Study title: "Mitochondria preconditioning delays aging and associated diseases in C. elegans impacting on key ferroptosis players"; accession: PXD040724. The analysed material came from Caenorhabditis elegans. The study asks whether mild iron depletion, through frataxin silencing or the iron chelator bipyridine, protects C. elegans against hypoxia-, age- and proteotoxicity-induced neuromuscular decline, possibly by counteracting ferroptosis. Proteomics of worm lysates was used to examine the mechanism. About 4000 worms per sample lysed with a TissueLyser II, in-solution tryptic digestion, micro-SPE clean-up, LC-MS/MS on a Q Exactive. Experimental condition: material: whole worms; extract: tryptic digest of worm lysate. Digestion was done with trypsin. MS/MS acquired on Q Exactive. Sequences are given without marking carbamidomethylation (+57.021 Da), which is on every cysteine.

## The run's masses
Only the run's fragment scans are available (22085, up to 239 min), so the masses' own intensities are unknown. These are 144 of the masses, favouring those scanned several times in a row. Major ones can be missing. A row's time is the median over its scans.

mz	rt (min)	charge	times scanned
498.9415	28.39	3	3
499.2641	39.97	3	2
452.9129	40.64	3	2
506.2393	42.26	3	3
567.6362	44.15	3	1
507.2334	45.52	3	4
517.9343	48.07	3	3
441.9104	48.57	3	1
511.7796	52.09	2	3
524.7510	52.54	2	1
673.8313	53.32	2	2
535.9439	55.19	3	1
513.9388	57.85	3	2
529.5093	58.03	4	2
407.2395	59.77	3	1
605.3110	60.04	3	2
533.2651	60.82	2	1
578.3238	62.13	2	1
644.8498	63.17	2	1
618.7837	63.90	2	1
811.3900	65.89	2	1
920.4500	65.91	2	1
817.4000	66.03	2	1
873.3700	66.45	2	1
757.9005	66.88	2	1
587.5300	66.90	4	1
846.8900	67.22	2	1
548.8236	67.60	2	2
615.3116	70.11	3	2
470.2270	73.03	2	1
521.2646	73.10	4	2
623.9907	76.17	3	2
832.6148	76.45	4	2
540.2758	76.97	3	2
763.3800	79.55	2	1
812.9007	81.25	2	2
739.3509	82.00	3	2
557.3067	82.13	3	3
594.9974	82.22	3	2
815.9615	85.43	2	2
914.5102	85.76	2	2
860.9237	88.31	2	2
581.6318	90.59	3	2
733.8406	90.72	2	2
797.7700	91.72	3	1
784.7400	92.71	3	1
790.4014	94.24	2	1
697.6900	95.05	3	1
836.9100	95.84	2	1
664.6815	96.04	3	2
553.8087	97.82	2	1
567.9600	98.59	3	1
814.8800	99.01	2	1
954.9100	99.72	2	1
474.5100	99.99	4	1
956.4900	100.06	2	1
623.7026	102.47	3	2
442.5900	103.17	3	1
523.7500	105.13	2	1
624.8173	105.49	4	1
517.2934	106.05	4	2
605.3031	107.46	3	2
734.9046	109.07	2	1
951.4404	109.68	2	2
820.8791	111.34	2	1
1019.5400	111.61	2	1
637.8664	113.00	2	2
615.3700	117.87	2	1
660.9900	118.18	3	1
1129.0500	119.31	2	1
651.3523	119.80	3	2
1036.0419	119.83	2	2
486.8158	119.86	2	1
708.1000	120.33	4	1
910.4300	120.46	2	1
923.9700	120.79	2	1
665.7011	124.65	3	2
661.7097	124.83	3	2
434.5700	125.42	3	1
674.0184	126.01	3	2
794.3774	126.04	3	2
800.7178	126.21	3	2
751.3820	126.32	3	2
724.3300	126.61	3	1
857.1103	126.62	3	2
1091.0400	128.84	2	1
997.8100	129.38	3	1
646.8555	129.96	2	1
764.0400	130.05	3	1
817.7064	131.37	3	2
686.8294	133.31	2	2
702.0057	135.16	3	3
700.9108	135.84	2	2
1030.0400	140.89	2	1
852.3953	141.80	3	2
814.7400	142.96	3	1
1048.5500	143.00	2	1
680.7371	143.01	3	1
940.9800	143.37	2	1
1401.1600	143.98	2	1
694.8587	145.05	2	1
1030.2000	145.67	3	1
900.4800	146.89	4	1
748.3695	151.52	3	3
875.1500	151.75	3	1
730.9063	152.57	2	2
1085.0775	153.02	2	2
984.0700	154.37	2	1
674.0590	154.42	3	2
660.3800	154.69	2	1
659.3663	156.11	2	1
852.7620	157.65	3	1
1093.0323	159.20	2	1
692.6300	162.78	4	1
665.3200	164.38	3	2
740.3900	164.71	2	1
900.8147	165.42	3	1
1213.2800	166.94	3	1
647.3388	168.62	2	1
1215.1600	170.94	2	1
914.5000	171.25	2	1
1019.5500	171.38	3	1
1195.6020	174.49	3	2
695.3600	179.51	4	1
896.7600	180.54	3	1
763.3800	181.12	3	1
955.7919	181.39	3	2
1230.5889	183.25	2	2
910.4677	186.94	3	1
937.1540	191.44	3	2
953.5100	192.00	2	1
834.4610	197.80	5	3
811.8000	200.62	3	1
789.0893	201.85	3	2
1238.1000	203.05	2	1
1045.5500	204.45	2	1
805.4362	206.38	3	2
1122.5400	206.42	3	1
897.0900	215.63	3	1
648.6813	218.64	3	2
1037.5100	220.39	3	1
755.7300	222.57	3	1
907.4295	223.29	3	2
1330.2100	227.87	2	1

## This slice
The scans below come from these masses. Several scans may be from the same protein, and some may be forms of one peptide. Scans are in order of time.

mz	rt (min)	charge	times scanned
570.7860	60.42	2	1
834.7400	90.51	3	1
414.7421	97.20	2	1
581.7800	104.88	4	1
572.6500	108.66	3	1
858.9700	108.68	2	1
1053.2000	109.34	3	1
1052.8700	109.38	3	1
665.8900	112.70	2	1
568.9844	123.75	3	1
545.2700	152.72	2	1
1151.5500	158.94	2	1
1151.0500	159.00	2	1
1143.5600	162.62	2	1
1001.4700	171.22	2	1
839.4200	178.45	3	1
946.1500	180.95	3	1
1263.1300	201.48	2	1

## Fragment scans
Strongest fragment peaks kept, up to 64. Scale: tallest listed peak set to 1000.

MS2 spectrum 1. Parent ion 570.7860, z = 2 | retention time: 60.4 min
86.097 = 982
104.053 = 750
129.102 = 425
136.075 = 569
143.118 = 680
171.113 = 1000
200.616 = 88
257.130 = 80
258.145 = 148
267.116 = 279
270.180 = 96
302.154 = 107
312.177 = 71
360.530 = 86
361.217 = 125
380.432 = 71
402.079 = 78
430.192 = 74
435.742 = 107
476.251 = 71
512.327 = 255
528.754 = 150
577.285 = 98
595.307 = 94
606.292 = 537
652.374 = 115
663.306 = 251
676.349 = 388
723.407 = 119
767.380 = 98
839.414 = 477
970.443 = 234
Peak labels:
y6: 676.349
y7: 839.414
b2: 171.113
b3: 302.154
y1-H2O: 129.102
y2-H2O: 258.145
a2: 143.118
imm. L/I: 86.097
imm. M: 104.053
imm. Y: 136.075
Potential peptides:
  VAMYSAELEK (strong, 90%)

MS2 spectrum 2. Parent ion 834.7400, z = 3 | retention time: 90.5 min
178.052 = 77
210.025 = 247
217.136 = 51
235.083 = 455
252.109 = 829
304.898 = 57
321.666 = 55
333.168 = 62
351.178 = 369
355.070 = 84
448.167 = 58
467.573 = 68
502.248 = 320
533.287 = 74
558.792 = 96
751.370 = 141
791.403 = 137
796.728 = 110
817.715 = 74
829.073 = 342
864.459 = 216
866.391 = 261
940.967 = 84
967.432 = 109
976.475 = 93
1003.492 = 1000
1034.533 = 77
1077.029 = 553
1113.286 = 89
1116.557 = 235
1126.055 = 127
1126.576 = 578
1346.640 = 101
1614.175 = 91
Peak labels:
y6: 791.403
y8: 1003.492
y8++: 502.248
y9: 1116.557
y9++: 558.792
y11: 1346.640
y15++: 940.967
y16++: 976.475
y19++: 1126.055
y20+++: 796.728
b2: 252.109
b3: 351.178
b7: 751.370
b8: 864.459
b2-NH3: 235.083
b3-H2O: 333.168
b5-H2O: 533.287
p-NH3+++: 829.073
Potential peptides:
  NHVSIAELYETELPDKEQCVK (very strong, 99%)

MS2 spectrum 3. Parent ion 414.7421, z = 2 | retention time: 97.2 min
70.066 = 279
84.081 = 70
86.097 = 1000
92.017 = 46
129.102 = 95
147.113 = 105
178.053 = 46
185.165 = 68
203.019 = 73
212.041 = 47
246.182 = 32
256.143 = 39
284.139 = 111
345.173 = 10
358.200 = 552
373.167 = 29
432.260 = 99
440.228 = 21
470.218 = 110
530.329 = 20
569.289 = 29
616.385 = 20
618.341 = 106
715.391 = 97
Peak labels: -
Potential peptides: no reliable match

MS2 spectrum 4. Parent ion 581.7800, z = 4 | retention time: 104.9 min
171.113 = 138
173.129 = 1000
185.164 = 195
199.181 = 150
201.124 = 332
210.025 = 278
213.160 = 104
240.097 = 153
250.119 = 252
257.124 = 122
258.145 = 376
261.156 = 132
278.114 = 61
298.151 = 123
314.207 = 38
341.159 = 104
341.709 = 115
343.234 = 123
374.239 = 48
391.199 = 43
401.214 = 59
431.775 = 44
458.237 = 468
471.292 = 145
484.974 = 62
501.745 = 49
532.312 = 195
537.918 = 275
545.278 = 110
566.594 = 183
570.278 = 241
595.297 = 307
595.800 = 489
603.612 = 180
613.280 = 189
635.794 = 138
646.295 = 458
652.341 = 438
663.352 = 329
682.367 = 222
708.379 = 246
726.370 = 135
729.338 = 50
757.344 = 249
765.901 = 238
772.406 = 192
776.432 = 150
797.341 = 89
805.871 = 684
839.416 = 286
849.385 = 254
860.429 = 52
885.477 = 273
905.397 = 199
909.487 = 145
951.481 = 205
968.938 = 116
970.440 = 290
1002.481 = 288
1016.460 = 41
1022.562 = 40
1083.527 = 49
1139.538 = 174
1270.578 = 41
Peak labels:
y3: 401.214
y4: 458.237
y5: 595.297
y5++: 298.151
y6: 708.379
y7: 839.416
y8: 1002.481
y8++: 501.745
y9: 1139.538
y9++: 570.278
y10: 1270.578
y10++: 635.794
y12++: 757.344
y13++: 805.871
y14++: 849.385
y14+++: 566.594
b2: 201.124
b3: 258.145
y16-NH3++: 968.938
a2: 173.129
internal-LG: 171.113
internal-QQ: 257.124
internal-PGW: 341.159
Potential peptides:
  SLGIQQSPGWMHYMIHGPER (very strong, 99%)
Probable second peptide in the scan: MRNPGGIDEIMSAINK [z=3] - y2 261.156, y3 374.239, y5 532.312, y6 663.352, b7 726.370, y7 776.432, b9 970.440, b10 1083.527

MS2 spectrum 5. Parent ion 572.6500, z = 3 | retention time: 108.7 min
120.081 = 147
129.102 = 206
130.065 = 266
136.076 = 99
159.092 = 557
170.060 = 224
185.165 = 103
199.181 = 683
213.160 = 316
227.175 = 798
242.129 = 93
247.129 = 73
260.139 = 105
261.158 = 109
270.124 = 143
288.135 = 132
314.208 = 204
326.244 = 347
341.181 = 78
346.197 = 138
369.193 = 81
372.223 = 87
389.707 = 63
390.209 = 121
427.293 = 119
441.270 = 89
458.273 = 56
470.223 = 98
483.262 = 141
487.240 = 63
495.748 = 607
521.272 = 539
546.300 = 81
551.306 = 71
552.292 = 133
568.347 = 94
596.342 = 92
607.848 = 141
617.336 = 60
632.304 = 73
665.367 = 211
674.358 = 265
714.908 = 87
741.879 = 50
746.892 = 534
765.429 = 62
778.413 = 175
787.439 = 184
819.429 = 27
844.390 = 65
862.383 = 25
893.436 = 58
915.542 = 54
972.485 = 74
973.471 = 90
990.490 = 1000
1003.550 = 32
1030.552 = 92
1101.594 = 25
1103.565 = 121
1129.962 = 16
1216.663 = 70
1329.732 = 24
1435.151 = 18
Peak labels:
y2: 261.158
y4: 521.272
y6: 778.413
y6++: 389.707
y7: 893.436
y8: 990.490
y8++: 495.748
y9: 1103.565
y9++: 552.292
y10: 1216.663
y11: 1329.732
y11++: 665.367
y12++: 714.908
y13++: 765.429
b2: 288.135
y1-H2O: 129.102
y5-H2O: 632.304
y8-H2O: 972.485
y8-NH3: 973.471
y8-NH3++: 487.240
b2-H2O: 270.124
b3-H2O: 369.193
a2: 260.139
internal-VL-CO: 185.165
internal-LL-CO: 199.181
internal-VL: 213.160
internal-LL: 227.175
internal-TVL: 314.208
internal-VLL: 326.244
internal-PDK: 341.181
internal-TVLL: 427.293
internal-PDKE: 470.223
imm. Y: 136.076
imm. W: 159.092
Potential peptides:
  WTVLLIPDKEPYNK (very strong, 99%)

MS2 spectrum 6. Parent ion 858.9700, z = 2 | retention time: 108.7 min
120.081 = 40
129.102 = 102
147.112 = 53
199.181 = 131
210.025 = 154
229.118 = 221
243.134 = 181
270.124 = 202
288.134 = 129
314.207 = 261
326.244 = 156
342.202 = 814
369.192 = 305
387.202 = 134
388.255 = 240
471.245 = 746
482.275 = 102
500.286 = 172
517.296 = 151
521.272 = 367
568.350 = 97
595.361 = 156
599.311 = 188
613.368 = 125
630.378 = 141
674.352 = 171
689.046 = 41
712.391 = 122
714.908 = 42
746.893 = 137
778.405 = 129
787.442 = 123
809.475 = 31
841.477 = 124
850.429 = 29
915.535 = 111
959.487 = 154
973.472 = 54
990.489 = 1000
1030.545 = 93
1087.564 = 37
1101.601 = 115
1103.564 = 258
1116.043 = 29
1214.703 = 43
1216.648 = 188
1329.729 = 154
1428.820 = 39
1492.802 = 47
Peak labels:
y1: 147.112
y4: 521.272
y6: 778.405
y8: 990.489
y9: 1103.564
y10: 1216.648
y11: 1329.729
y12: 1428.820
y12++: 714.908
b2: 288.134
b3: 387.202
b4: 500.286
b5: 613.368
y1-H2O: 129.102
y8-NH3: 973.472
b2-H2O: 270.124
b3-H2O: 369.192
b4-H2O: 482.275
b5-H2O: 595.361
internal-TVL: 314.207
internal-VLL: 326.244
Potential peptides:
  WTVLLIPDKEPYNK picked at isotope +1 (very strong, 99%)

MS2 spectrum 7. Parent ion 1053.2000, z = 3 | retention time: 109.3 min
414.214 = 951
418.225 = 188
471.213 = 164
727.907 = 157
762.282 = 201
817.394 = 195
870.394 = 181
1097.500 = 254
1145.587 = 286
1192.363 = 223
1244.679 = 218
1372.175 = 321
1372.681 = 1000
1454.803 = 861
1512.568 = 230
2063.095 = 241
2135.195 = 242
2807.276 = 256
Peak labels:
y10: 1145.587
y11: 1244.679
y13: 1454.803
y13++: 727.907
y24++: 1372.175
b3: 414.214
b9: 1097.500
y24++ M+1: 1372.681
Potential peptides:
  IYHPNVDEEGKFCLPIVTAENWKPATK picked at isotope +1 (weak, 45%)
  IYHPN[Deamidated]VDEEGKFCLPIVTAENWKPATK (very weak, 15%)
  anything else (weak, 40%)

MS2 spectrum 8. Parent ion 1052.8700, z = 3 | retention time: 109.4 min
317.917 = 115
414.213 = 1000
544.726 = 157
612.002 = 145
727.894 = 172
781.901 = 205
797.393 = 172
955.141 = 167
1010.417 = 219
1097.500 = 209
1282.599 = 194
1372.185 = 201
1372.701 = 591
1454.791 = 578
Peak labels:
y13: 1454.791
y13++: 727.894
y24++: 1372.185
b3: 414.213
b9: 1097.500
b11: 1282.599
Potential peptides:
  IYHPNVDEEGKFCLPIVTAENWKPATK (weak, 60%)
  anything else (weak, 40%)

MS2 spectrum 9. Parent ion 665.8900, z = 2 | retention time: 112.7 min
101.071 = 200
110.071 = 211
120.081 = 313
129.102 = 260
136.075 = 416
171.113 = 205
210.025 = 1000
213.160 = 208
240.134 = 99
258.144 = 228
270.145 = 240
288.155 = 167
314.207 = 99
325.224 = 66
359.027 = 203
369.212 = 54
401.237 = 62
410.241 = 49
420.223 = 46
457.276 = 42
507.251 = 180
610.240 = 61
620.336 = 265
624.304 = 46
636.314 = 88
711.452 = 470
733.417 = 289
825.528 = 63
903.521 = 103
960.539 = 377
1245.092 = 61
Peak labels:
y4: 420.223
y5: 507.251
y6: 620.336
y7: 733.417
y9: 903.521
y10: 960.539
b2: 171.113
b3: 258.144
b3-H2O: 240.134
b5-H2O: 410.241
internal-ILS: 314.207
Potential peptides:
  VASLGGIILSASSR (very strong, 99%)

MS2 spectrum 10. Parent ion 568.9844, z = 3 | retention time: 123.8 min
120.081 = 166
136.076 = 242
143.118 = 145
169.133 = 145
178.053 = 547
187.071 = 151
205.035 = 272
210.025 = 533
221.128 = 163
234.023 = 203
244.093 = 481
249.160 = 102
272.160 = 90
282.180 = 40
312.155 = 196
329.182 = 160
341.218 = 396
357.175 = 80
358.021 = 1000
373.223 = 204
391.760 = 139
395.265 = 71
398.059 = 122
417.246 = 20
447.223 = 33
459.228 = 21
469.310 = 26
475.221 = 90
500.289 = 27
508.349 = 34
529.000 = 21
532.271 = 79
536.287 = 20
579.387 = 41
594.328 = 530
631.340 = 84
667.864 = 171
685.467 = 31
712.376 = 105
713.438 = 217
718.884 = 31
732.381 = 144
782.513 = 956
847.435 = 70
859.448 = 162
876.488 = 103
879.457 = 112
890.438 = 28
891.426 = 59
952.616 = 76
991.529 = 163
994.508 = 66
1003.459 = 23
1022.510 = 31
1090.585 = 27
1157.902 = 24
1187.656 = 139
Peak labels:
y3: 341.218
y4: 469.310
y6: 713.438
y7: 876.488
y8: 991.529
y9: 1090.585
y10: 1187.656
y10++: 594.328
y11++: 667.864
b5-H2O: 500.289
internal-GIT: 272.160
internal-PVD: 312.155
internal-PFK: 373.223
internal-FPVD: 459.228
internal-PVDY: 475.221
internal-YPFK: 536.287
imm. F: 120.081
imm. Y: 136.076
Potential peptides:
  VGITFPVDYPFKPPK (very strong, 99%)

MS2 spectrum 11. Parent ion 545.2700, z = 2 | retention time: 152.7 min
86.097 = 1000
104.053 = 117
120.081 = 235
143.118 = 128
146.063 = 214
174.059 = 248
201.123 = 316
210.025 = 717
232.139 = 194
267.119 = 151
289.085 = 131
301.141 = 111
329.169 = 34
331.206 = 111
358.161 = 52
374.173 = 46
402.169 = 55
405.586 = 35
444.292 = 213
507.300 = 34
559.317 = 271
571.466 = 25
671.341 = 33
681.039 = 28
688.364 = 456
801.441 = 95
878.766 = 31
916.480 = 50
Peak labels:
y2: 232.139
y3: 331.206
y4: 444.292
y5: 559.317
y6: 688.364
y7: 801.441
y8: 916.480
b1: 174.059
b2: 289.085
b3: 402.169
y6-NH3: 671.341
a1: 146.063
a3: 374.173
internal-DIE: 358.161
imm. L/I: 86.097
imm. M: 104.053
Potential peptides:
  [Acetyl]-MDIEDIVGR (strong, 90%)

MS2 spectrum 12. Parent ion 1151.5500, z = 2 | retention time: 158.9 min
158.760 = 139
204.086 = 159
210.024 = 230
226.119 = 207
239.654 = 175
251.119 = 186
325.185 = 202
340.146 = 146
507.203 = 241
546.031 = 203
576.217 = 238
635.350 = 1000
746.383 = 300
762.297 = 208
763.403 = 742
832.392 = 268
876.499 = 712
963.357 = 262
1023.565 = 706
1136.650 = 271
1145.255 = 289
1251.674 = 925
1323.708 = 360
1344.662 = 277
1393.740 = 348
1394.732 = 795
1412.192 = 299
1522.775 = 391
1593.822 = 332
Peak labels:
y6: 635.350
y7: 763.403
y8: 876.499
y9: 1023.565
y10: 1136.650
y11: 1251.674
y13: 1393.740
y14: 1522.775
y15: 1593.822
b6: 507.203
y7-NH3: 746.383
b7-H2O: 576.217
b9-NH3: 762.297
a2: 251.119
y13 M+1: 1394.732
Potential peptides:
  MFGGGGSNAEAADLFIQGGNLFK picked at isotope +1 (moderate, 80%)
  MFGGGGSN[Deamidated]AEAADLFIQGGNLFK (very weak, 10%)

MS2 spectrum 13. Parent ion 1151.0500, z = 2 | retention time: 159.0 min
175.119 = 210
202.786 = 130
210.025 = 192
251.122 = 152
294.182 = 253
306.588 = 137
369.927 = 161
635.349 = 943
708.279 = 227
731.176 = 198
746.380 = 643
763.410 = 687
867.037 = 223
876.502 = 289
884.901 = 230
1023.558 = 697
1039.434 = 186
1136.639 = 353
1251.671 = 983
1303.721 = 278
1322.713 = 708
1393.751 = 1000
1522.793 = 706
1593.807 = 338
Peak labels:
y2: 294.182
y6: 635.349
y7: 763.410
y8: 876.502
y9: 1023.558
y10: 1136.639
y11: 1251.671
y12: 1322.713
y13: 1393.751
y14: 1522.793
y15: 1593.807
b8: 708.279
y7-NH3: 746.380
a2: 251.122
Potential peptides:
  MFGGGGSNAEAADLFIQGGNLFK (very strong, 99%)

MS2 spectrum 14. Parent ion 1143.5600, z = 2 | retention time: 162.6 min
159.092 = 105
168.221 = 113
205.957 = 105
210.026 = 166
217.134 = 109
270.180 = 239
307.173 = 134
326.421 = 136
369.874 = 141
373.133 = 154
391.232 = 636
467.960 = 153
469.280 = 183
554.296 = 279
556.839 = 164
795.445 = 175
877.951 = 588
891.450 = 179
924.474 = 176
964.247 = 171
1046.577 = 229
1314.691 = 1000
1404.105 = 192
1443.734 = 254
Peak labels:
y3: 391.232
y4: 554.296
y7: 795.445
y12: 1314.691
y13: 1443.734
b3: 270.180
b6: 469.280
internal-GAED: 373.133
Potential peptides:
  GVIAGAEDEEPFAFGGAIYPFK picked at isotope +1 (strong, 90%)

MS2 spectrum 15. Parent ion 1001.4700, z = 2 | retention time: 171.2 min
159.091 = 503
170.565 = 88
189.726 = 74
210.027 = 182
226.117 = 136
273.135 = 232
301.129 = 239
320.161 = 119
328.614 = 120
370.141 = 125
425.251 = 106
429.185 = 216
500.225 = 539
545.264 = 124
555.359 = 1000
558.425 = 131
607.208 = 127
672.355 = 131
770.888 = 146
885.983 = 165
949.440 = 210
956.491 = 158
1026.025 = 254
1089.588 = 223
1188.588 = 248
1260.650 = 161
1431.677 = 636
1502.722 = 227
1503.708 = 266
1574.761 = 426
Peak labels:
y10: 1188.588
y13: 1431.677
y14: 1502.722
b2: 301.129
b3: 429.185
b4: 500.225
a2: 273.135
imm. W: 159.091
Potential peptides:
  NWQAAGDAFLEAAEFYAK (strong, 90%)

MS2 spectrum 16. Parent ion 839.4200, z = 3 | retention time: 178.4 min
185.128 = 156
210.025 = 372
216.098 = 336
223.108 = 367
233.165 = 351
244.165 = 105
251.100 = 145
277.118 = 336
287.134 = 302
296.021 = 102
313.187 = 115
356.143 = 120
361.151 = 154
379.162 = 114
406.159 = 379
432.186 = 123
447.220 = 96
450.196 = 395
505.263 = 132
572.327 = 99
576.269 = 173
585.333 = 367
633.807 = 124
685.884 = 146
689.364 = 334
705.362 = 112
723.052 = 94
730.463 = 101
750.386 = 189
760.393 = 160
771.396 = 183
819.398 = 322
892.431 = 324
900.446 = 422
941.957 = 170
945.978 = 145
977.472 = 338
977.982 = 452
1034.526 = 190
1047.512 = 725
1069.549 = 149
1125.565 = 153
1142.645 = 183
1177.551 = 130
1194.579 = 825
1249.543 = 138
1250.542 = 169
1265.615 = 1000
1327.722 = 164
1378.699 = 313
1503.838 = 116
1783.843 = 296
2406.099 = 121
Peak labels:
y5: 585.333
y7: 771.396
y8: 900.446
y9: 1047.512
y10: 1194.579
y11: 1265.615
y12: 1378.699
y15: 1783.843
y15++: 892.431
y16++: 941.957
y17++: 977.472
y19++: 1069.549
b2: 251.100
b3: 379.162
b4: 450.196
y10-NH3: 1177.551
b3-H2O: 361.151
b4-H2O: 432.186
a2: 223.108
internal-AI: 185.128
internal-SQ: 216.098
internal-FE: 277.118
internal-SQA: 287.134
internal-QAI: 313.187
internal-FEE: 406.159
internal-AVFE: 447.220
y17++ M+1: 977.982
Potential peptides:
  YSQAIAVFEEIAFFEADHSTLK (very strong, 99%)

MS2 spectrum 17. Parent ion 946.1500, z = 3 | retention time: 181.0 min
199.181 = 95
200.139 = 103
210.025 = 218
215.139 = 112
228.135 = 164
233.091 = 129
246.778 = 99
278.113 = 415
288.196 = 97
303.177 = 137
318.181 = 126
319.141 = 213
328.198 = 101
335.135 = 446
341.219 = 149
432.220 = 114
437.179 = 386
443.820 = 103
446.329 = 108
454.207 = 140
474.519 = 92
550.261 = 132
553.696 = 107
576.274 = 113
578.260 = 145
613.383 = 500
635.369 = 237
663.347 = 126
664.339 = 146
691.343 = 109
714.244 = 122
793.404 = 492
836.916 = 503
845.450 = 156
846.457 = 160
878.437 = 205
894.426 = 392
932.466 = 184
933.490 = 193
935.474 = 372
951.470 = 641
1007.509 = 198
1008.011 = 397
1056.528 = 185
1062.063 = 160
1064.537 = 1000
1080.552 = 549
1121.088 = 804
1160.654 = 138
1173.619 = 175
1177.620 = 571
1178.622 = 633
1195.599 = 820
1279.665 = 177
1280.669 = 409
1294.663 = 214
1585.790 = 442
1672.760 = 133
Peak labels: -
Potential peptides: not identified

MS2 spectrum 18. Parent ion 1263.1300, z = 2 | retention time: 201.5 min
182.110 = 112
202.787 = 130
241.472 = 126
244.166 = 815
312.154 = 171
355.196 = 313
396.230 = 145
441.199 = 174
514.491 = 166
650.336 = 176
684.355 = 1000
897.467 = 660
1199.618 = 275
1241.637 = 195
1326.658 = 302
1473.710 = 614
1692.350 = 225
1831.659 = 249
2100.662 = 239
Peak labels:
y2: 244.166
y6: 684.355
y9: 897.467
y14: 1326.658
y15: 1473.710
b4: 396.230
b10: 1199.618
y3-H2O: 355.196
internal-VPD: 312.154
internal-PDVE: 441.199
Potential peptides:
  GPIQVWEELFGSDGIGGVPDVEPK (strong, 90%)

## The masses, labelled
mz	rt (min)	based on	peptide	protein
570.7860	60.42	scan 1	VAMYSAELEK	snap-1
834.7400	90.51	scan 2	NHVSIAELYETELPDKEQCVK	snap-1
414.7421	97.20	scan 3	unknown	-
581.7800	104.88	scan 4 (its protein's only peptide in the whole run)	SLGIQQSPGWMHYMIHGPER	cks-1 (rests on one peptide)
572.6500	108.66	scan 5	WTVLLIPDKEPYNK	ubc-18
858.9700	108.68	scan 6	WTVLLIPDKEPYNK picked at isotope +1	ubc-18
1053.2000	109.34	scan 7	IYHPNVDEEGKFCLPIVTAENWKPATK picked at isotope +1 (only a guess)	ubc-18, if the peptide is right
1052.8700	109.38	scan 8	IYHPNVDEEGKFCLPIVTAENWKPATK (uncertain)	ubc-18, if the peptide is right
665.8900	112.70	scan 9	VASLGGIILSASSR	npp-12
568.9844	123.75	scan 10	VGITFPVDYPFKPPK	ubc-18
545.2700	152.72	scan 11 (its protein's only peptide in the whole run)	[Acetyl]-MDIEDIVGR	MTTase N-terminal domain-containing protein (Q9BKW0) (rests on one peptide)
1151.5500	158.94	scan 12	MFGGGGSNAEAADLFIQGGNLFK picked at isotope +1 (uncertain)	snap-1
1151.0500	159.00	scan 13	MFGGGGSNAEAADLFIQGGNLFK	snap-1
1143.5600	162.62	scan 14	GVIAGAEDEEPFAFGGAIYPFK picked at isotope +1	npp-12
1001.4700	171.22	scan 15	NWQAAGDAFLEAAEFYAK	snap-1
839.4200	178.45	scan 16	YSQAIAVFEEIAFFEADHSTLK	snap-1
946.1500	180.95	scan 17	unknown	-
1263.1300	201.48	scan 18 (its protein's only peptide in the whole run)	GPIQVWEELFGSDGIGGVPDVEPK	Inosine/uridine-preferring nucleoside hydrolase domain-containing protein (Q19431) (rests on one peptide)

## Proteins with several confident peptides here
- Scans 1, 2, 12, 13, 15 and 16: 5 peptides of Alpha-soluble NSF attachment protein (snap-1, Q18921). These scans cover residues 29-51, 55-72, 122-142 and 167-198 of its 295 residues.
- Scans 5, 6 and 10: 2 peptides of Ubiquitin-conjugating enzyme E2 ubc-18 (ubc-18, Q21633). These scans cover residues 35-48 and 53-67 of its 153 residues. Scans 7 and 8 may belong here too.
- Scans 9 and 14: 2 peptides of BIG2 domain-containing protein (npp-12, P91495). These scans cover residues 1080-1093 and 1107-1128 of its 1847 residues.